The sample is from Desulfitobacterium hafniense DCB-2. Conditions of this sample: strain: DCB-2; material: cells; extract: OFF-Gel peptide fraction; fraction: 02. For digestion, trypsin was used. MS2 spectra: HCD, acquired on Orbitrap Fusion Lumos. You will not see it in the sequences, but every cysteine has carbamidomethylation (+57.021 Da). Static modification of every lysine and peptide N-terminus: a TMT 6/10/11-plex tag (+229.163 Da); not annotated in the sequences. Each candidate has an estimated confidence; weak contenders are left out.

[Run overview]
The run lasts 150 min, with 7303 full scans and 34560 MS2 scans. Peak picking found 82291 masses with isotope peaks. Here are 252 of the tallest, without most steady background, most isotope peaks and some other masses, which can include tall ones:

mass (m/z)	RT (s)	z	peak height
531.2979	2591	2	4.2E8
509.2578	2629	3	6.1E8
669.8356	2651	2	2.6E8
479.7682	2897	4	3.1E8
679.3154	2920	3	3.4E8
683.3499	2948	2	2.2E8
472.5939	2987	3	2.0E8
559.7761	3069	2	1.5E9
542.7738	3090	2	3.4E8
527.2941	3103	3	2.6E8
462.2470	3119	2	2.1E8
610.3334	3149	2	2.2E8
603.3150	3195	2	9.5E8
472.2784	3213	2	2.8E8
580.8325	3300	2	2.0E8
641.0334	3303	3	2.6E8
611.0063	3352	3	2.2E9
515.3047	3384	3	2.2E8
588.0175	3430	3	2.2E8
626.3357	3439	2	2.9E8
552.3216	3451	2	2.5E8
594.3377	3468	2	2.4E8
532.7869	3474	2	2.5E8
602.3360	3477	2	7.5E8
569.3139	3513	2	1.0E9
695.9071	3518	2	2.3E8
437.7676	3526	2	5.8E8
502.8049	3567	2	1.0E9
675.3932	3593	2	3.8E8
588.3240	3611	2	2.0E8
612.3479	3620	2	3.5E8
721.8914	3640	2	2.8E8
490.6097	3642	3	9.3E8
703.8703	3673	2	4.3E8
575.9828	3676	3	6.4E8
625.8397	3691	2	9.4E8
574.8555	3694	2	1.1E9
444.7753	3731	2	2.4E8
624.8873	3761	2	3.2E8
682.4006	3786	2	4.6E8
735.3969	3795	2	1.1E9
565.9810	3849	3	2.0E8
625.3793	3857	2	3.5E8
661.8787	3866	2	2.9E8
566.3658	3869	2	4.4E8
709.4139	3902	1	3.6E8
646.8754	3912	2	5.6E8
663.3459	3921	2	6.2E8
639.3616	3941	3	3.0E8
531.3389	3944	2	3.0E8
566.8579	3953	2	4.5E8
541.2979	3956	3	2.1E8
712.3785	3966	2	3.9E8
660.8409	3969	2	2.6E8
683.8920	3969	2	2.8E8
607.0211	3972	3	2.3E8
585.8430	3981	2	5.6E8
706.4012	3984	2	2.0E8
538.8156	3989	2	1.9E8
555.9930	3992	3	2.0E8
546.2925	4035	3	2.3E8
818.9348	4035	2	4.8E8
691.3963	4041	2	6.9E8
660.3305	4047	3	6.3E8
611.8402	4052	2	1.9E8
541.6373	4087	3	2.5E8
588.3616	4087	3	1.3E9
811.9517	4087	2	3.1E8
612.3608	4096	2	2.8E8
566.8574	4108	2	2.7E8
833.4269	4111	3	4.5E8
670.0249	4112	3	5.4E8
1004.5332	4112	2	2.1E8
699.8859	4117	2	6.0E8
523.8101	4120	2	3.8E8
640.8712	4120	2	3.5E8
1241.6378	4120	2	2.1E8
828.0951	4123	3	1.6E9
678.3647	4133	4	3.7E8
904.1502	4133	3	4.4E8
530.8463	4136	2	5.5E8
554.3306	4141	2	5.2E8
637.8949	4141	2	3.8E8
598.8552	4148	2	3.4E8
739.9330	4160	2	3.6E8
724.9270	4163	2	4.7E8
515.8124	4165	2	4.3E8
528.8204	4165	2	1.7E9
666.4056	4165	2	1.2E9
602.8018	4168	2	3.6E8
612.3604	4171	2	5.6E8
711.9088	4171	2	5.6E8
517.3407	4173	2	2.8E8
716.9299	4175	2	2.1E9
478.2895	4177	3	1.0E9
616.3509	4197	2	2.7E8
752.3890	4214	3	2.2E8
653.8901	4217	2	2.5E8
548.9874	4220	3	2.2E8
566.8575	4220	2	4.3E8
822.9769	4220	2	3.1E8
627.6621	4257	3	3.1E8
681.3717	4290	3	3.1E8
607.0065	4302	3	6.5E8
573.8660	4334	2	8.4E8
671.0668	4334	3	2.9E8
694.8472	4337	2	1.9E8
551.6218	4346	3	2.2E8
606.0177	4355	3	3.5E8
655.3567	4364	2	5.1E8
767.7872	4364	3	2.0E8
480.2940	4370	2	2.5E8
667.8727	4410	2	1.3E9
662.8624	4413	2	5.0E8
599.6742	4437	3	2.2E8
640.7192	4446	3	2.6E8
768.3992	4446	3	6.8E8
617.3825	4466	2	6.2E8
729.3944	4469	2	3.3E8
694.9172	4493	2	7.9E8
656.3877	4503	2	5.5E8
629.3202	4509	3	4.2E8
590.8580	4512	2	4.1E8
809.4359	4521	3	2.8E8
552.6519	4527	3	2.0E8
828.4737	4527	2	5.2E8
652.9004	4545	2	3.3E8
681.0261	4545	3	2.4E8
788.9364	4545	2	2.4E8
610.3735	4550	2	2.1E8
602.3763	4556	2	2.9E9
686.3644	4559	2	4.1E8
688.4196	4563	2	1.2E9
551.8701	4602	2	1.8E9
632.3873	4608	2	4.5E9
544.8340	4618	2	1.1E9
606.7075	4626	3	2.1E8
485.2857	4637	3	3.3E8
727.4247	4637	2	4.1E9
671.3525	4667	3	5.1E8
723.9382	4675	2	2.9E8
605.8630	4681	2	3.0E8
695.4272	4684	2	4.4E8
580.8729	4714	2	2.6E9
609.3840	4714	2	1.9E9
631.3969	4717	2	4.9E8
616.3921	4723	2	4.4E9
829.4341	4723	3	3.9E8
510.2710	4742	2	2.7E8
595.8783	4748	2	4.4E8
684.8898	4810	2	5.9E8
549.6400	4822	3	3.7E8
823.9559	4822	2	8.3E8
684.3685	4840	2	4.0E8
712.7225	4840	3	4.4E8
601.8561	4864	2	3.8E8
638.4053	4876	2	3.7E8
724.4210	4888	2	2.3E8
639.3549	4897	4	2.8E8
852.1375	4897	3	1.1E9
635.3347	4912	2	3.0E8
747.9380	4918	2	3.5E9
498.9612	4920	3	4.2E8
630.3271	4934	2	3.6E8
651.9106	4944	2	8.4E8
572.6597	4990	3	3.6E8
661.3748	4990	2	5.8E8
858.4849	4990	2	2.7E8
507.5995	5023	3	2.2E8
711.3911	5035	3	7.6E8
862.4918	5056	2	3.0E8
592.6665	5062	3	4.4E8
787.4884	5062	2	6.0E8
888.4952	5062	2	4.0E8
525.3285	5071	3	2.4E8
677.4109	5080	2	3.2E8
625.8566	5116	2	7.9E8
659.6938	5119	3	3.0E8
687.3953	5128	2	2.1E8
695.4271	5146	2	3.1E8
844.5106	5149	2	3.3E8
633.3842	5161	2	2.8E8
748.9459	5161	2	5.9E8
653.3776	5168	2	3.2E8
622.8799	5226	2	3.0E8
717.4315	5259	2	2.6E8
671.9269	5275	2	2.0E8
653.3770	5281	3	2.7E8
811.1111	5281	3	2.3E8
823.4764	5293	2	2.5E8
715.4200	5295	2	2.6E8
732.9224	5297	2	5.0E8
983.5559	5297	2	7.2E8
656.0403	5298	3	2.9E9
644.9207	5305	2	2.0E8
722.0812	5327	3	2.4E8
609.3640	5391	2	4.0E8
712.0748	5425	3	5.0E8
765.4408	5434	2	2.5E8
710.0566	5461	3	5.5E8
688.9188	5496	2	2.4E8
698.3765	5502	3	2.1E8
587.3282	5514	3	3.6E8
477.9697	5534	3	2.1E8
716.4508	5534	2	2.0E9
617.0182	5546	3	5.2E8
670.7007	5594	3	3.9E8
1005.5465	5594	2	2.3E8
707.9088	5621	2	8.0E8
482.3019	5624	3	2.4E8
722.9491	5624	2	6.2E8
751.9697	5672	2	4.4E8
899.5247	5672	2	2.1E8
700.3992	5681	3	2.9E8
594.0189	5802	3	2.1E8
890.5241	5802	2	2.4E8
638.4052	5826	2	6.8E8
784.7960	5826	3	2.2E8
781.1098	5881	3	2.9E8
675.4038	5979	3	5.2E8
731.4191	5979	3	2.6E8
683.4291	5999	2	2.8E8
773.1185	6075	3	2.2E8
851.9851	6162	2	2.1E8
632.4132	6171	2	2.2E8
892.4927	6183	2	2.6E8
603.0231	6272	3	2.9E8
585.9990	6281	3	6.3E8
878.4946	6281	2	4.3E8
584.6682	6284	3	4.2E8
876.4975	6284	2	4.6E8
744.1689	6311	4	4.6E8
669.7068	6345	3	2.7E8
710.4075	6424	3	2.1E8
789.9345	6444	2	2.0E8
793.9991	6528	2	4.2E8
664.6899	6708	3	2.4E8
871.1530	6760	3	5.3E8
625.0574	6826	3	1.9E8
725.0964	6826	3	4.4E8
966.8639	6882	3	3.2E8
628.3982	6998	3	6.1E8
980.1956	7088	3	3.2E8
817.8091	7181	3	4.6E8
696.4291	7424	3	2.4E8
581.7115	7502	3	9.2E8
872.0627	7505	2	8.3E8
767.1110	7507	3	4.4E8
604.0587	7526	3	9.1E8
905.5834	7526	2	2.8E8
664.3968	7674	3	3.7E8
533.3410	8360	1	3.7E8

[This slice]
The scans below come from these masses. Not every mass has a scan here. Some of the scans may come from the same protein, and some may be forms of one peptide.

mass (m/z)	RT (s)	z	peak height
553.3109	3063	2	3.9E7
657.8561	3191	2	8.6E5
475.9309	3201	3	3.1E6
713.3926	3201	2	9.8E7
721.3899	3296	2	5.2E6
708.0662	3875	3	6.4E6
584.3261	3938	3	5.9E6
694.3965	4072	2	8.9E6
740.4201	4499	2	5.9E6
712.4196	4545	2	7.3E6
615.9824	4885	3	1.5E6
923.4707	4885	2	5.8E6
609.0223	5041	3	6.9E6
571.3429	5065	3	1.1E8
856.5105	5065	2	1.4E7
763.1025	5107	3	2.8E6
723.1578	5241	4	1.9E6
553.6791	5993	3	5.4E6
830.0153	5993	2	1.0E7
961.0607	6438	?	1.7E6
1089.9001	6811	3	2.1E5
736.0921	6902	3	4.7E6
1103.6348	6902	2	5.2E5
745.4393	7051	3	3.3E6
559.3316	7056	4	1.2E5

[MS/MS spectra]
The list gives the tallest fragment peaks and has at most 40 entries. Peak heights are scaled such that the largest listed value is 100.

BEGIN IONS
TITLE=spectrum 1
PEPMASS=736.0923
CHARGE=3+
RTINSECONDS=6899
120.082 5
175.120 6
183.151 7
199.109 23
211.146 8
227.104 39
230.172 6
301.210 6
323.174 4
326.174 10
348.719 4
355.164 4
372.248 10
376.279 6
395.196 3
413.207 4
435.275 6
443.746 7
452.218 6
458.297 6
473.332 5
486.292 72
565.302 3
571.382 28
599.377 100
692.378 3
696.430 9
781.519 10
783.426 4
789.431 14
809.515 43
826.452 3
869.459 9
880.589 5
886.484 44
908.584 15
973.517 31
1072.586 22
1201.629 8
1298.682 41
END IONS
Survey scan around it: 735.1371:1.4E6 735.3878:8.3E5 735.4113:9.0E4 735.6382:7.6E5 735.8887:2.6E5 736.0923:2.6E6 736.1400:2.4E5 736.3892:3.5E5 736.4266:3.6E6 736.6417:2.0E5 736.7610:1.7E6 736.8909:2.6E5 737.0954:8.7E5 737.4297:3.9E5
Hits:
#1 AANIPLVPEVSPPQELFR (99%)
From: Putative pyruvate, phosphate dikinase regulatory protein (Dhaf_4252, B8FUI8) (or a close relative)
Fragment ions:
120.08  imm(F)
175.12  y1
183.15  internal IP-CO
199.11  internal PE-CO
211.15  internal IP
227.10  internal PE
230.17  tag ion
301.21  b1
323.17  internal PPQ
326.17  internal VPE
355.16  internal PQE
372.25  b2
413.21  internal PEVS
435.28  y3
443.75  y7²⁺
452.22  internal PPQE
458.30  a3
486.29  b3
565.30  internal PPQEL
571.38  a4
599.38  b4
692.38  y5
696.43  b5
781.52  a6
789.43  y6
809.52  b6
869.46  y7-NH3
880.59  a7
886.48  y7
908.58  b7
973.52  y8
1072.59  y9
1201.63  y10
1298.68  y11

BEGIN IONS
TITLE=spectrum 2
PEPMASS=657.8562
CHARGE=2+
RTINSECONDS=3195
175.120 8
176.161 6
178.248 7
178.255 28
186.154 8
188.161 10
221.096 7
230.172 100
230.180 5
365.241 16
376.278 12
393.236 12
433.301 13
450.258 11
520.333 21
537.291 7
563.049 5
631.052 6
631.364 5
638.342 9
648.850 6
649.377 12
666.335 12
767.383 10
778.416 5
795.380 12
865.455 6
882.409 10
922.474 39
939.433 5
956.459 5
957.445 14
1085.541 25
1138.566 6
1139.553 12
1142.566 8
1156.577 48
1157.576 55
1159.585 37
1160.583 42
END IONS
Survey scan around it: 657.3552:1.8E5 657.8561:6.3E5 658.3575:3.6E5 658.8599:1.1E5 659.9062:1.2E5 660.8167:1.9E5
Hits:
#1 YGSEESGK (99%)
From: Transcription antitermination protein NusB (nusB, B8FQ61)
Fragment ions:
230.17  tag ion
365.24  a1
376.28  y1
393.24  b1
433.30  y2
450.26  b2
520.33  y3
537.29  b3
631.36  y4-H2O
638.34  a4
648.85  precursor-H2O²⁺
649.38  y4
666.34  b4
767.38  a5
778.42  y5
795.38  b5
865.46  y6
882.41  b6
922.47  y7
939.43  b7

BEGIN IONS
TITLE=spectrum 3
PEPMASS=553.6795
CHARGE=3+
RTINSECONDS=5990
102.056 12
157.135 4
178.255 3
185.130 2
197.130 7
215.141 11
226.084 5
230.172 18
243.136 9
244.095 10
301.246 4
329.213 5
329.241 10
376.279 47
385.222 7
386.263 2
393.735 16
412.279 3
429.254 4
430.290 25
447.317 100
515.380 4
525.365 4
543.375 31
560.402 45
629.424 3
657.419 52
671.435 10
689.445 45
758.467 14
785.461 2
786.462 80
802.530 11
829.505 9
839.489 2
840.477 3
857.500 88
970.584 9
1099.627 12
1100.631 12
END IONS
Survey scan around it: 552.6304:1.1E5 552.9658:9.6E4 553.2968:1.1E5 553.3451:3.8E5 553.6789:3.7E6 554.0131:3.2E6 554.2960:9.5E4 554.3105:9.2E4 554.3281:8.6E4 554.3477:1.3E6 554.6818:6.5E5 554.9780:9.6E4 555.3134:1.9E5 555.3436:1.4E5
Hits:
#1 VTINEAIEIAK (99%)
From: Transcription antitermination protein NusB (nusB, B8FQ61)
Fragment ions:
102.06  imm(E)
157.14  internal AI-CO
185.13  internal AI
197.13  internal TI-H2O
215.14  internal TI
226.08  internal NE-H2O
230.17  tag ion
243.14  internal IE
244.10  internal NE
301.25  a1
329.24  b1
376.28  y1
412.28  b2-H2O
430.29  b2
447.32  y2
515.38  a3
525.37  b3-H2O
543.38  b3
560.40  y3
629.42  a4
657.42  b4
671.44  y4-H2O
689.45  y4
758.47  a5
786.46  b5
802.53  y5
829.51  a6
839.49  b6-H2O
840.48  b6-NH3
857.50  b6
970.58  b7
1099.63  b8
1100.63  b8 isotope

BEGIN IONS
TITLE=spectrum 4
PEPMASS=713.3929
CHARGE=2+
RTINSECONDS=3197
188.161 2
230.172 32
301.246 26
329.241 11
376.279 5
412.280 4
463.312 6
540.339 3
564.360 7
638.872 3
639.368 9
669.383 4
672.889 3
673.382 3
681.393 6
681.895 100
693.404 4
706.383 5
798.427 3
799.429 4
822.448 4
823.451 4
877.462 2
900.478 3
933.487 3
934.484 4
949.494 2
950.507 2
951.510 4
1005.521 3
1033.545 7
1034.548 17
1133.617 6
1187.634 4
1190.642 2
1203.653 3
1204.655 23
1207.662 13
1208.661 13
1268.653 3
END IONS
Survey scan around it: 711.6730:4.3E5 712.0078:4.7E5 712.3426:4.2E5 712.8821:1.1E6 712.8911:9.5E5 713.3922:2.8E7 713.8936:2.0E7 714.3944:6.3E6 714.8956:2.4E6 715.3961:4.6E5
Hits:
#1 VM(+15.99)QEETSK (99%)
From: UspA domain protein (Dhaf_0870, B8FX47)
Fragment ions:
230.17  tag ion
301.25  a1
329.24  b1
376.28  y1
412.28  b2-CH4SO
463.31  y2
540.34  b3-CH4SO
564.36  y3
669.38  b4-CH4SO
681.39  precursor-CH4SO²⁺
693.40  y4
798.43  b5-CH4SO
822.45  y5
933.49  y6-NH3
950.51  y6
1033.55  y7-CH4SO

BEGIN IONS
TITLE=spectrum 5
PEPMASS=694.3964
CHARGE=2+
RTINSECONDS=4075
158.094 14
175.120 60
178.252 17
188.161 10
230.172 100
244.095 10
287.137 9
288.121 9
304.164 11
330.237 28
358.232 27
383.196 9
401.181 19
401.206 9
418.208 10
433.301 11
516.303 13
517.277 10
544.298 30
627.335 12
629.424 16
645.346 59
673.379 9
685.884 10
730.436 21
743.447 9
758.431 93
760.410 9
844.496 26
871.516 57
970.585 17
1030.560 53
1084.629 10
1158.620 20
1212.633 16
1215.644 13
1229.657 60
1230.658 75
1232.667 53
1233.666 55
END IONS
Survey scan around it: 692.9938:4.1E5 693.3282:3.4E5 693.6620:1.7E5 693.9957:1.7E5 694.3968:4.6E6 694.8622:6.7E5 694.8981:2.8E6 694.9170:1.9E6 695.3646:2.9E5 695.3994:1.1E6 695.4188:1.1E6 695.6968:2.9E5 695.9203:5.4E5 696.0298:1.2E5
Hits:
#1 QGETLIVNER (99%)
From: DNA mismatch repair protein MutL (mutL, B8FWE6)
Fragment ions:
158.09  y1-NH3
175.12  y1
230.17  tag ion
244.10  internal NE
287.14  y2-NH3
288.12  internal GET
304.16  y2
330.24  a1
358.23  b1
401.18  y3-NH3
401.21  internal GETL
418.21  y3
516.30  a3
517.28  y4
544.30  b3
627.34  b4-H2O
645.35  b4
685.88  precursor-NH3²⁺
730.44  a5
743.45  y6
758.43  b5
844.50  y7
871.52  b6
970.59  b7
1030.56  y9
1084.63  b8

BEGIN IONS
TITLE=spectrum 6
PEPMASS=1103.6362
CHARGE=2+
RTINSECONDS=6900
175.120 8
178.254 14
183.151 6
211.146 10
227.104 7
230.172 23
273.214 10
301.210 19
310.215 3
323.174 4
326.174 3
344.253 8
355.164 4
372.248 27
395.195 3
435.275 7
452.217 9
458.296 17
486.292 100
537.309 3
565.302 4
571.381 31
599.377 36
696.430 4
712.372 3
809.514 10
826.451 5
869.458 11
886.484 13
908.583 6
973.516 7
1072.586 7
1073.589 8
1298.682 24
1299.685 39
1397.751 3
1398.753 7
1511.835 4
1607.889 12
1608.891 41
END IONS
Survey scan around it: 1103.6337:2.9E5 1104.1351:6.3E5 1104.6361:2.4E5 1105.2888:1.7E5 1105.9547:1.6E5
The same neutral mass as scan 1, at another charge and at about the same time. Shared peaks include scan 1's b6, b7, y1, y3, y7, y8, y9 and y11.
Hits:
#1 AANIPLVPEVSPPQELFR (99%)
From: Putative pyruvate, phosphate dikinase regulatory protein (Dhaf_4252, B8FUI8) (or a close relative)
Fragment ions:
175.12  y1
183.15  internal IP-CO
211.15  internal IP
227.10  internal PE
230.17  tag ion
273.21  a1
301.21  b1
310.22  internal PLV
323.17  internal PPQ
326.17  internal VPE
344.25  a2
355.16  internal PQE
372.25  b2
435.28  y3
452.22  internal PPQE
458.30  a3
486.29  b3
565.30  internal PPQEL
571.38  a4
599.38  b4
696.43  b5
712.37  internal PPQELF
809.51  b6
869.46  y7-NH3
886.48  y7
908.58  b7
973.52  y8
1072.59  y9
1073.59  y9 isotope
1298.68  y11
1397.75  y12
1607.89  y14

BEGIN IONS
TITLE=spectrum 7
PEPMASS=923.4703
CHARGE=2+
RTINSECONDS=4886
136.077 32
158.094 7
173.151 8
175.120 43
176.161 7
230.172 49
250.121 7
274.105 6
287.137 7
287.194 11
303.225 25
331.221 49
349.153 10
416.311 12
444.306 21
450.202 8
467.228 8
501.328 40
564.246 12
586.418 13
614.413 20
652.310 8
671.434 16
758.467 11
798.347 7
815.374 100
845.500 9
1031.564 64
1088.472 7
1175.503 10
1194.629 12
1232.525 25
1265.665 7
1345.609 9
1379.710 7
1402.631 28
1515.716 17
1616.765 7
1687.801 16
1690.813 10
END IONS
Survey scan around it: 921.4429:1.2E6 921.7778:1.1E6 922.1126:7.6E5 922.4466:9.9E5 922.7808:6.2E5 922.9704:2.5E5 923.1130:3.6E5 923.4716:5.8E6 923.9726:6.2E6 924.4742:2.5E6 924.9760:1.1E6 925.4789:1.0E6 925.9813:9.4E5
Hits:
#1 TLGLGSSADYANYER (99%)
From: Putative pyruvate, phosphate dikinase regulatory protein (Dhaf_4252, B8FUI8) (or a close relative)
Fragment ions:
136.08  imm(Y)
158.09  y1-NH3
175.12  y1
230.17  tag ion
274.11  internal SAD
287.14  y2-NH3
303.23  a1
331.22  b1
349.15  internal YAN
416.31  a2
444.31  b2
450.20  y3-NH3
467.23  y3
501.33  b3
564.25  y4-NH3
586.42  a4
614.41  b4
652.31  y5
671.43  b5
758.47  b6
798.35  y6-NH3
815.37  y6
845.50  b7
1031.56  b9
1088.47  y9
1175.50  y10
1194.63  b10
1232.53  y11
1265.67  b11
1345.61  y12
1379.71  b12
1402.63  y13
1515.72  y14

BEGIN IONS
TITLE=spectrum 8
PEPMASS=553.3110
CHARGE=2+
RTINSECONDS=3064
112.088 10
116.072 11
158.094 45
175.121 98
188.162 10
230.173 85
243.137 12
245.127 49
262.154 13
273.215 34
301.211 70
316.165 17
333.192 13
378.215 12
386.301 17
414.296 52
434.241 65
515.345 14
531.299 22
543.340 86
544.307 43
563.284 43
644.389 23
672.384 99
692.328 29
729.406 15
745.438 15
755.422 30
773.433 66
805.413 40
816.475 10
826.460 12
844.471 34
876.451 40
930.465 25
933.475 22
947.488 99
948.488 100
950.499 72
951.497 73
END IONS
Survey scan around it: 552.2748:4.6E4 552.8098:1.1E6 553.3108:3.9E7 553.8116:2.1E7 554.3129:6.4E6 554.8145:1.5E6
Hits:
#1 AIEETASR (99%)
From: Putative pyruvate, phosphate dikinase regulatory protein (Dhaf_4252, B8FUI8) (or a close relative)
Fragment ions:
112.09  imm(R-NH3)
158.09  y1-NH3
175.12  y1
230.17  tag ion
243.14  internal IE
245.13  y2-NH3
262.15  y2
273.22  a1
301.21  b1
316.17  y3-NH3
333.19  y3
386.30  a2
414.30  b2
434.24  y4
515.35  a3
543.34  b3
544.31  precursor-H2O²⁺
563.28  y5
644.39  a4
672.38  b4
692.33  y6
745.44  a5
755.42  b5-H2O
773.43  b5
805.41  y7
816.48  a6
826.46  b6-H2O
844.47  b6

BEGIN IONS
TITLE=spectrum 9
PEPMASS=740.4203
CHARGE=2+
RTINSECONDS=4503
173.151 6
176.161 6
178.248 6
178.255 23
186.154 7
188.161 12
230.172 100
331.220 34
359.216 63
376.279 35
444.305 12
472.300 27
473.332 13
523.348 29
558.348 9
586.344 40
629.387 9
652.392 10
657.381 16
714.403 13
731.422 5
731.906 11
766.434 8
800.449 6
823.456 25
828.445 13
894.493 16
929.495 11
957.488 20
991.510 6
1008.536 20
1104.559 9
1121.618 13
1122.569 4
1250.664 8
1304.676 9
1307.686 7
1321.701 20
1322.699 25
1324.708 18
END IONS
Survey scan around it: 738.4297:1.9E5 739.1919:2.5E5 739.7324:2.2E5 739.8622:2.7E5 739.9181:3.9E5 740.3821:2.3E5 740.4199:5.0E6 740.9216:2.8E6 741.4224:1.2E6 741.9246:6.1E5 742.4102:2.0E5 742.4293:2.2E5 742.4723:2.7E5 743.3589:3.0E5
Hits:
#1 ELNAGNEFK (99%)
From: DNA mismatch repair protein MutL (mutL, B8FWE6)
Fragment ions:
230.17  tag ion
331.22  a1
359.22  b1
376.28  y1
444.31  a2
472.30  b2
523.35  y2
558.35  a3
586.34  b3
629.39  a4
652.39  y3
657.38  b4
714.40  b5
731.91  precursor-NH3²⁺
766.43  y4
800.45  a6
823.46  y5
828.45  b6
894.49  y6
929.50  a7
957.49  b7
991.51  y7-NH3
1008.54  y7
1104.56  b8
1121.62  y8

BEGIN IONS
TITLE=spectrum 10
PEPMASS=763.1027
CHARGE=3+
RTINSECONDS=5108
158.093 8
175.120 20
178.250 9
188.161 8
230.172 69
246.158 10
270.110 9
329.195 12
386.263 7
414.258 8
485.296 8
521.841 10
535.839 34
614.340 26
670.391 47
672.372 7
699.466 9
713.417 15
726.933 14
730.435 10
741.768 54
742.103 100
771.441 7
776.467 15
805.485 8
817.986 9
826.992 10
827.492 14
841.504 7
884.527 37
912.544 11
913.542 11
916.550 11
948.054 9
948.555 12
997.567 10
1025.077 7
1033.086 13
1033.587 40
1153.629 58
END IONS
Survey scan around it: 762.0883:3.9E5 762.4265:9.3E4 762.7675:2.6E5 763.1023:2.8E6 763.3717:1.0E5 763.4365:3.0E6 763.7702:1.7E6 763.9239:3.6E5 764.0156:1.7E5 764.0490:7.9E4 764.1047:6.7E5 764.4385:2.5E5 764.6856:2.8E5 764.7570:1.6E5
Hits:
#1 PSAEVKPGDIVTLEM(+15.99)AR (99%)
From: RQC P-site tRNA stabilizing factor (rqcP, B8FZC2)
Fragment ions:
158.09  y1-NH3
175.12  y1
230.17  tag ion
246.16  y2
270.11  internal PGD
329.20  y3-CH4SO
386.26  a2
414.26  b2
485.30  b3
535.84  b6²⁺
614.34  b4
670.39  b9²⁺
672.37  y6-CH4SO
726.93  b10²⁺
741.77  precursor-CH4SO³⁺
742.10  precursor-CH4SO³⁺ isotope
771.44  y7-CH4SO
776.47  b11²⁺
817.99  b12-H2O²⁺
826.99  b12²⁺
827.49  b12²⁺ isotope
884.53  y8-CH4SO
948.05  b14²⁺
948.56  b14²⁺ isotope
1153.63  y11-CH4SO

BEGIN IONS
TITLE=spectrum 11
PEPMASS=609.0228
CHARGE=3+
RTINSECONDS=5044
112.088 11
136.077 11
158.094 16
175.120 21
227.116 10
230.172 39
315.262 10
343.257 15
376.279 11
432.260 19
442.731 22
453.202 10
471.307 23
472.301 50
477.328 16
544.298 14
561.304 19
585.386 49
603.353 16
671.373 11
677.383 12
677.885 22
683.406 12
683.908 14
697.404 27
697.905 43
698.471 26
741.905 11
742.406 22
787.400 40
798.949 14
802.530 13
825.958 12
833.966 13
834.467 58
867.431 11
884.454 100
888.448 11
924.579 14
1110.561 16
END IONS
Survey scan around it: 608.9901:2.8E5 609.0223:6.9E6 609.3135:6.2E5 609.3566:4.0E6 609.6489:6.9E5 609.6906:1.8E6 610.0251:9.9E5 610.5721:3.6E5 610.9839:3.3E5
Hits:
#1 LEIISRPPEEISGR (99%)
From: DNA mismatch repair protein MutL (mutL, B8FWE6)
Fragment ions:
112.09  imm(R-NH3)
158.09  y1-NH3
175.12  y1
230.17  tag ion
315.26  a1
343.26  b1
432.26  y4
442.73  y8²⁺
453.20  internal PPEE
471.31  b6²⁺
472.30  b2
561.30  y5
585.39  b3
603.35  precursor-NH3³⁺
677.38  y12²⁺
697.40  b10²⁺
697.91  b10²⁺ isotope
698.47  b4
741.91  y13²⁺
787.40  y7
867.43  y8-NH3
884.45  y8
924.58  b6-NH3
1110.56  y10-NH3

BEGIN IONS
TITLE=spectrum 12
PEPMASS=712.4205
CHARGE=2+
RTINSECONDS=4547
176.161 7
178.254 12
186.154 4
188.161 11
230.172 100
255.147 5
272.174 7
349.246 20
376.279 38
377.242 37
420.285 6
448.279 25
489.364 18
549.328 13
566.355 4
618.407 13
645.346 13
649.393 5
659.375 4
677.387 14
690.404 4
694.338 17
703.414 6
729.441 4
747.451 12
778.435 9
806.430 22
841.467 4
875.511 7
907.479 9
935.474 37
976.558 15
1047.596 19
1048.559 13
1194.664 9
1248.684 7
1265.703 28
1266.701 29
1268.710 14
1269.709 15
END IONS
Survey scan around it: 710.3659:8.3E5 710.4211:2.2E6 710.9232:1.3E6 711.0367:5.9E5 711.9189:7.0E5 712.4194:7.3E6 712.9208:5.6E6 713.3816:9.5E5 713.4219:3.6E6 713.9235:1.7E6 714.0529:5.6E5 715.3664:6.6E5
Hits:
#1 FATQEQ(+0.98)IK (99%)
From: UspA domain protein (Dhaf_0870, B8FX47)
Fragment ions:
230.17  tag ion
349.25  a1
376.28  y1
377.24  b1
420.29  a2
448.28  b2
489.36  y2
549.33  b3
618.41  y3
649.39  a4
659.38  b4-H2O
677.39  b4
703.41  precursor-H2O²⁺
729.44  y4-H2O
747.45  y4
778.44  a5
806.43  b5
875.51  y5
907.48  a6
935.47  b6
976.56  y6
1047.60  y7
1048.56  b7

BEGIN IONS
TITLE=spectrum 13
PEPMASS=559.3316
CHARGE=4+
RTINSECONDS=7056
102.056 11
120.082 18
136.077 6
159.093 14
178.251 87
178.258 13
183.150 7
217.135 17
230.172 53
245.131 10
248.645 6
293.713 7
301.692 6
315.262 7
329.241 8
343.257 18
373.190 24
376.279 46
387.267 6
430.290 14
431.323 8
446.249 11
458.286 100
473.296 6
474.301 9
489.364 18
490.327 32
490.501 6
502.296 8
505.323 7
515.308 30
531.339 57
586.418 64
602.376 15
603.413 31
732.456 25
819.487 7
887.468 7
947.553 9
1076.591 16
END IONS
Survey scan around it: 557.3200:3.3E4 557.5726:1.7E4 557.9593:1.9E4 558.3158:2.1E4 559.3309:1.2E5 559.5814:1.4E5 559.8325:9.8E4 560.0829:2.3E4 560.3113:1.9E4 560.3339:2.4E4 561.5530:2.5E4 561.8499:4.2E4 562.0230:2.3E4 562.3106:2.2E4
Hits:
#1 LFLESQEPFQVTPLK (60%)
#2 IFLESQEPFQVTPLK (35%)
Leucine and isoleucine cannot be told apart here.
From: DNA mismatch repair protein MutL (mutL, B8FWE6)
Fragment ions under the best match:
102.06  imm(E)
120.08  imm(F)
217.14  internal PF-CO
230.17  tag ion
245.13  internal PF
293.71  y3²⁺
315.26  a1
343.26  b1
373.19  internal PFQ
376.28  y1
489.36  y2
490.33  b2
531.34  y7²⁺
586.42  y3
603.41  b3
732.46  b4
819.49  b5
947.55  b6
1076.59  b7

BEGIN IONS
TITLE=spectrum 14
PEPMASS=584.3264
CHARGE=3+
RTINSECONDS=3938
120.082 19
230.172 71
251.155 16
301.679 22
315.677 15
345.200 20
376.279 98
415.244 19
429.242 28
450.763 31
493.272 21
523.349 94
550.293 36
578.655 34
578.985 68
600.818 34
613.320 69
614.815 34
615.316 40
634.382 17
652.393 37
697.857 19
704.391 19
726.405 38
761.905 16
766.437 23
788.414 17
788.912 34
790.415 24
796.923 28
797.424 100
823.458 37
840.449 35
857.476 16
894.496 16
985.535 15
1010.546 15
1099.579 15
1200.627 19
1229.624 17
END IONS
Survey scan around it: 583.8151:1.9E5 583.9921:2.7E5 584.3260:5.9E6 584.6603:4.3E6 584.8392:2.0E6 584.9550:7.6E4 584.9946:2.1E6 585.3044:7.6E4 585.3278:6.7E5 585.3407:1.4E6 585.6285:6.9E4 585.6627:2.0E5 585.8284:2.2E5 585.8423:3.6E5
Against scan 9, this peptide measures about 271.13 Da heavier. Shared peaks include that scan's y1, y2, y3, y4, y5 and y6. Shifted by that mass: that scan's b3 to 857.48 (b5 here), b5 to 985.54 (b7 here), b6 to 1099.58 (b8 here).
Hits:
#1 DRELNAGNEFK (99%)
From: DNA mismatch repair protein MutL (mutL, B8FWE6)
Fragment ions:
120.08  imm(F)
230.17  tag ion
251.16  b2²⁺
315.68  b3²⁺
345.20  b1
376.28  y1
429.24  b5²⁺
493.27  b7²⁺
523.35  y2
550.29  b8²⁺
578.66  precursor-NH3³⁺
578.99  precursor-NH3³⁺ isotope
613.32  b3-NH3
614.82  b9²⁺
615.32  b9²⁺ isotope
634.38  y3-H2O
652.39  y3
726.41  b4-NH3
766.44  y4
823.46  y5
840.45  b5-NH3
857.48  b5
894.50  y6
985.54  b7
1099.58  b8

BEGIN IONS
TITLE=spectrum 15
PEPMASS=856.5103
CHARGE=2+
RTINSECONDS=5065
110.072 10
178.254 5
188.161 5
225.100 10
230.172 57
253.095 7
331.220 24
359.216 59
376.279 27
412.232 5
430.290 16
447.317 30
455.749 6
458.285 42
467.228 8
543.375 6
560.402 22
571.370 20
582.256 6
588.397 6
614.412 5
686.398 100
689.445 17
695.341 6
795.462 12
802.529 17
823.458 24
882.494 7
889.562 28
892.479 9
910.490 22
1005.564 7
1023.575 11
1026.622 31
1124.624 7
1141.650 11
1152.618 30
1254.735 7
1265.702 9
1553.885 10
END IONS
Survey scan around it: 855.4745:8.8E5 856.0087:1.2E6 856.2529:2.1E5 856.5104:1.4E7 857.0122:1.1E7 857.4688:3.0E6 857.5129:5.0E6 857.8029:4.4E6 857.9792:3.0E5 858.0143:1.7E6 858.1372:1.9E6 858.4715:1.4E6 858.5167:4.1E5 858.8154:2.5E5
Hits:
#1 EVLDHSLEIAK (99%)
From: UspA domain protein (Dhaf_0870, B8FX47)
Fragment ions:
110.07  imm(H)
225.10  internal HS
230.17  tag ion
253.10  internal DH
331.22  a1
359.22  b1
376.28  y1
412.23  b5²⁺
430.29  a2
447.32  y2
455.75  b6²⁺
458.29  b2
467.23  internal HSLE
543.38  a3
560.40  y3
571.37  b3
686.40  b4
689.45  y4
795.46  a5
802.53  y5
823.46  b5
882.49  a6
889.56  y6
892.48  b6-H2O
910.49  b6
1005.56  b7-H2O
1023.58  b7
1026.62  y7
1124.62  y8-NH3
1141.65  y8
1152.62  b8
1254.74  y9
1265.70  b9

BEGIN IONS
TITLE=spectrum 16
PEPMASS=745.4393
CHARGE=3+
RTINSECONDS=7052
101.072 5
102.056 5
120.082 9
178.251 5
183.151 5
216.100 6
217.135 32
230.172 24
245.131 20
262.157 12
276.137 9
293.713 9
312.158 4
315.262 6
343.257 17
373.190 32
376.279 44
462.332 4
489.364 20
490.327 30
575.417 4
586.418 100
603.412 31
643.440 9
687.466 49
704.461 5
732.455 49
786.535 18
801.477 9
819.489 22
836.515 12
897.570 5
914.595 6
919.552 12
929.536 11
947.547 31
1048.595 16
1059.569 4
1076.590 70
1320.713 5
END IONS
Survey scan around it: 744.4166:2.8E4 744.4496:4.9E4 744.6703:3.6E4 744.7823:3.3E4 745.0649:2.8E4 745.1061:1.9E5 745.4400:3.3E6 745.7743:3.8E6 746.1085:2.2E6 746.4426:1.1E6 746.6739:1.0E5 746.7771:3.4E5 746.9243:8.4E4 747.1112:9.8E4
Hits:
#1 LFLESQEPFQVTPLK (60%)
#2 IFLESQEPFQVTPLK (35%)
Leucine and isoleucine cannot be told apart here.
From: DNA mismatch repair protein MutL (mutL, B8FWE6)
Fragment ions under the best match:
101.07  imm(Q)
102.06  imm(E)
120.08  imm(F)
216.10  internal SQ
217.14  internal PF-CO
230.17  tag ion
245.13  internal PF
276.14  internal FQ
293.71  y3²⁺
315.26  a1
343.26  b1
373.19  internal PFQ
376.28  y1
462.33  a2
489.36  y2
490.33  b2
575.42  a3
586.42  y3
603.41  b3
687.47  y4
704.46  a4
732.46  b4
786.54  y5
801.48  b5-H2O
819.49  b5
897.57  y6-NH3
914.60  y6
919.55  a6
929.54  b6-H2O
947.55  b6
1048.60  a7
1059.57  b7-NH3
1076.59  b7
1320.71  b9

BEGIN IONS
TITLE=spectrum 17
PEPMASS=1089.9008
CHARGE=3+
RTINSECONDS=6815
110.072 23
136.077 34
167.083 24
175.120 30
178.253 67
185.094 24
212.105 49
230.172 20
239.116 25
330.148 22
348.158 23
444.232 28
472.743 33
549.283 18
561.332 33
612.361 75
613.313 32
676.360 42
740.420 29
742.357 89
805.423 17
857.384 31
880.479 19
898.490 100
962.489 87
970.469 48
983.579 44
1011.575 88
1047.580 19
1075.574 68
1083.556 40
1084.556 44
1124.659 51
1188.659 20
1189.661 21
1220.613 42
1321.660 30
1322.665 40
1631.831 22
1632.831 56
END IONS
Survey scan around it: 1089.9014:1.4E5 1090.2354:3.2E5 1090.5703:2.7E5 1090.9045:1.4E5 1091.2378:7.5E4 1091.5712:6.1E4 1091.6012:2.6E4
Hits:
#1 M(+15.99)LADQTGLLPSYTPNVTHILDEQYFR (99%)
From: Putative pyruvate, phosphate dikinase regulatory protein (Dhaf_4252, B8FUI8) (or a close relative)
Fragment ions:
110.07  imm(H)
136.08  imm(Y)
167.08  internal PS-H2O
175.12  y1
185.09  internal PS
212.11  internal PN
230.17  tag ion
239.12  internal TH
330.15  internal PSY-H2O
348.16  internal PSY
549.28  internal PNVTH
561.33  b3
612.36  b4-CH4SO
613.31  y4
676.36  b4
740.42  b5-CH4SO
742.36  y5
857.38  y6
898.49  b7-CH4SO
962.49  b7
970.47  y7
1011.58  b8-CH4SO
1047.58  a8
1075.57  b8
1083.56  y8
1084.56  b18-NH3²⁺
1124.66  b9-CH4SO
1188.66  b9
1189.66  b9 isotope
1220.61  y9
1321.66  y10
1322.67  y10 isotope
1631.83  y13

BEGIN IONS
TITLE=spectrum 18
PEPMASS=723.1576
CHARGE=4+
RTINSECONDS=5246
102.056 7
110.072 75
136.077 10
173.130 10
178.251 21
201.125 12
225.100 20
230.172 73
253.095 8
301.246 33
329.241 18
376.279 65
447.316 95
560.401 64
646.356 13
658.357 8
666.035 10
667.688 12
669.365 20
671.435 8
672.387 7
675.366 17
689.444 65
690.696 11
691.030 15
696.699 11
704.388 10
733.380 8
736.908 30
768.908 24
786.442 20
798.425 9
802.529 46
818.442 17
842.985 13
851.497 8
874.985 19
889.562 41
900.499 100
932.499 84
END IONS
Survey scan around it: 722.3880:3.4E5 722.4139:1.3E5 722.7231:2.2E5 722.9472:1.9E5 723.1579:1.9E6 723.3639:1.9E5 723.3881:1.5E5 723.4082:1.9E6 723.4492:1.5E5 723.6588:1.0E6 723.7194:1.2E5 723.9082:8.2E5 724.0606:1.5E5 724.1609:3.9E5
Compared with scan 15, this peptide measures about 1177.60 Da heavier. Shared peaks include that scan's y1, y2, y3, y4, y5 and y6.
Hits:
#1 VM(+15.99)QEETSKEVLDHSLEIAK (99%)
From: UspA domain protein (Dhaf_0870, B8FX47)
Fragment ions:
102.06  imm(E)
110.07  imm(H)
173.13  internal SL-CO
201.13  internal SL
225.10  internal HS
230.17  tag ion
253.10  internal DH
301.25  a1
329.24  b1
376.28  y1
447.32  y2
560.40  y3
667.69  b13³⁺
671.44  y4-H2O
689.44  y4
696.70  b14³⁺
704.39  b8²⁺
733.38  b4
768.91  b9²⁺
798.43  b5-CH4SO
802.53  y5
818.44  b10²⁺
874.99  b11²⁺
889.56  y6
932.50  b12²⁺

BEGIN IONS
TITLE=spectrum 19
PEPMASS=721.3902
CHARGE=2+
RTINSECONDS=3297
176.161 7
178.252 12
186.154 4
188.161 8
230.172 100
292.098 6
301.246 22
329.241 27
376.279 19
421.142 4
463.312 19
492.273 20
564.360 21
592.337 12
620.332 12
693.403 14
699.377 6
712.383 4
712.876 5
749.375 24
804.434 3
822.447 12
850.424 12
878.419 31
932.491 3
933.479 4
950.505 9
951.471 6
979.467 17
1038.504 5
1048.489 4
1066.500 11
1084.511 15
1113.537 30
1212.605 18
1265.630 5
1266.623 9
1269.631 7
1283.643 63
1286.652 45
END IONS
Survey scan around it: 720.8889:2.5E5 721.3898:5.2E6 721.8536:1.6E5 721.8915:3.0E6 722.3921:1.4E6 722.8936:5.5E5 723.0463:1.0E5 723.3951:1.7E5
Compared with scan 4, this peptide measures about 15.99 Da heavier. Recurring here: scan 4's b1, y1, y2, y3, y4, y5 and y6.
Hits:
#1 VM(+31.99)QEETSK (90%)
From: UspA domain protein (Dhaf_0870, B8FX47)
Fragment ions:
230.17  tag ion
292.10  internal M(+31.99)Q
301.25  a1
329.24  b1
376.28  y1
421.14  internal M(+31.99)QE
463.31  y2
492.27  b2
564.36  y3
592.34  a3
620.33  b3
693.40  y4
712.38  precursor-H2O²⁺
712.88  precursor-NH3²⁺
749.38  b4
804.43  y5-H2O
822.45  y5
850.42  a5
878.42  b5
932.49  y6-H2O
933.48  y6-NH3
950.51  y6
951.47  a6
979.47  b6
1038.50  a7
1048.49  b7-H2O
1066.50  b7
1113.54  y7

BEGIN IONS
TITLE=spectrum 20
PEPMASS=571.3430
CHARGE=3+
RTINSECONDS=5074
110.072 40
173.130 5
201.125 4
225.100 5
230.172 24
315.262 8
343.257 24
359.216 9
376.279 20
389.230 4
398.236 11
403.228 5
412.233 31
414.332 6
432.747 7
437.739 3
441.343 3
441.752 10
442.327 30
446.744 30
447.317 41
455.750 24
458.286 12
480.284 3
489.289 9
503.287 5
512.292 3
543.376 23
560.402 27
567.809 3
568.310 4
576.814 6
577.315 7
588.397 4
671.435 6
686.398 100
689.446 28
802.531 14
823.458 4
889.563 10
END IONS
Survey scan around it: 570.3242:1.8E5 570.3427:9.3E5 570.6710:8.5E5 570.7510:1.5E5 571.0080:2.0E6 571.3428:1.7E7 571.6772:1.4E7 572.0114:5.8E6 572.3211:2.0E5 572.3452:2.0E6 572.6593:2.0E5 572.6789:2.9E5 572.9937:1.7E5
The same neutral mass as scan 15, in a different charge state and at about the same time. Recurring here: that scan's b5²⁺, b6²⁺, y1, y2, y3, y4, y5 and y6.
Hits:
#1 EVLDHSLEIAK (99%)
From: UspA domain protein (Dhaf_0870, B8FX47)
Fragment ions:
110.07  imm(H)
173.13  internal SL-CO
201.13  internal SL
225.10  internal HS
230.17  tag ion
359.22  b1
376.28  y1
403.23  b5-H2O²⁺
412.23  b5²⁺
446.74  b6-H2O²⁺
447.32  y2
455.75  b6²⁺
458.29  b2
503.29  b7-H2O²⁺
512.29  b7²⁺
543.38  a3
560.40  y3
567.81  b8-H2O²⁺
568.31  b8-H2O²⁺ isotope
576.81  b8²⁺
577.32  b8²⁺ isotope
671.44  y4-H2O
686.40  b4
689.45  y4
802.53  y5
823.46  b5
889.56  y6

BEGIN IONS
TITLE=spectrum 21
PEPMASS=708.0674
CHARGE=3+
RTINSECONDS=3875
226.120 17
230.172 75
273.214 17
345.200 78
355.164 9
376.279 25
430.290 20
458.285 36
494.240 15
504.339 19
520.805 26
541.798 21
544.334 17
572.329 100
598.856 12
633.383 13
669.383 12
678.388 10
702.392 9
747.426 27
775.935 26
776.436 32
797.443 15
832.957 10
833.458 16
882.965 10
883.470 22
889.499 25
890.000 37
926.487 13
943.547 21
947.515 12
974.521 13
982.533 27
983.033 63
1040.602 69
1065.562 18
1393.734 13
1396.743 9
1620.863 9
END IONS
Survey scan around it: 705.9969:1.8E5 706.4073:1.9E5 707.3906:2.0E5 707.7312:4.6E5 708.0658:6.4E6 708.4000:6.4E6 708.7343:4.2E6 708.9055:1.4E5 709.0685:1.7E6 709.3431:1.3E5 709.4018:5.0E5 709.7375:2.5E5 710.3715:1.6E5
Hits:
#1 DLNPQERPPVNEQK (99%)
From: DNA mismatch repair protein MutL (mutL, B8FWE6)
Fragment ions:
226.12  internal PQ
230.17  tag ion
345.20  b1
355.16  internal PQE
376.28  y1
430.29  a2
458.29  b2
504.34  y2
520.81  y7²⁺
541.80  b7²⁺
544.33  a3
572.33  b3
598.86  y8²⁺
633.38  y3
669.38  b4
702.39  precursor-NH3³⁺
747.43  y4
775.94  y11²⁺
776.44  y11²⁺ isotope
797.44  b5
832.96  y12²⁺
833.46  y12²⁺ isotope
889.50  y13²⁺
890.00  y13²⁺ isotope
926.49  b6
943.55  y6
1040.60  y7
1065.56  b7-NH3

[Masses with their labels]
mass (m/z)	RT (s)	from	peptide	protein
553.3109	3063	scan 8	AIEETASR	Dhaf_4252 (or a close relative)
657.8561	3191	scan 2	YGSEESGK	nusB
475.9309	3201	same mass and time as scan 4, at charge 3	VM(+15.99)QEETSK	UspA domain protein (B8FX47)
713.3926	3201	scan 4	VM(+15.99)QEETSK	UspA domain protein (B8FX47)
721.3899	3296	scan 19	VM(+31.99)QEETSK	UspA domain protein (B8FX47)
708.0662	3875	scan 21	DLNPQERPPVNEQK	mutL
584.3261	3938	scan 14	DRELNAGNEFK	mutL
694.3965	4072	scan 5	QGETLIVNER	mutL
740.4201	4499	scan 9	ELNAGNEFK	mutL
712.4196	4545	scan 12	FATQEQ(+0.98)IK	UspA domain protein (B8FX47)
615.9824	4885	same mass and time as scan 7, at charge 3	TLGLGSSADYANYER	Dhaf_4252 (or a close relative)
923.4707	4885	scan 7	TLGLGSSADYANYER	Dhaf_4252 (or a close relative)
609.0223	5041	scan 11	LEIISRPPEEISGR	mutL
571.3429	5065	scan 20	EVLDHSLEIAK	UspA domain protein (B8FX47)
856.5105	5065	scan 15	EVLDHSLEIAK	UspA domain protein (B8FX47)
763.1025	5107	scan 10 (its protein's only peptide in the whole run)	PSAEVKPGDIVTLEM(+15.99)AR	rqcP (rests on one peptide)
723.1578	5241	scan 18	VM(+15.99)QEETSKEVLDHSLEIAK	UspA domain protein (B8FX47)
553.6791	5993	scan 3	VTINEAIEIAK	nusB
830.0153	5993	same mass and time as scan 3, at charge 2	VTINEAIEIAK	nusB
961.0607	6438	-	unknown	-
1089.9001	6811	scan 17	M(+15.99)LADQTGLLPSYTPNVTHILDEQYFR	Dhaf_4252 (or a close relative)
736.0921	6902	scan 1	AANIPLVPEVSPPQELFR	Dhaf_4252 (or a close relative)
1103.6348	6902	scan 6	AANIPLVPEVSPPQELFR	Dhaf_4252 (or a close relative)
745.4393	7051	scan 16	LFLESQEPFQVTPLK (I or L uncertain)	mutL
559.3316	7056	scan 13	LFLESQEPFQVTPLK (I or L uncertain)	mutL

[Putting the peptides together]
- Scans 1, 6, 7, 8 and 17: 4 peptides of Putative pyruvate, phosphate dikinase regulatory protein (Dhaf_4252, B8FUI8). These scans cover residues 97-122, 171-188, 214-228 and 254-261 of its 273 residues. Each could also come from a close relative.
- Scans 2 and 3: 2 peptides of Transcription antitermination protein NusB (nusB, B8FQ61). These scans cover residues 102-112 and 114-121 of its 148 residues.
- Scans 4, 12, 15, 18, 19 and 20: 4 peptides of UspA domain protein (Dhaf_0870, B8FX47). These scans cover residues 49-75 of its 140 residues.
- Scans 5, 9, 11, 13, 14, 16 and 21: 6 peptides of DNA mismatch repair protein MutL (mutL, B8FWE6). These scans cover residues 110-123, 249-258, 403-413 and 433-461 of its 730 residues.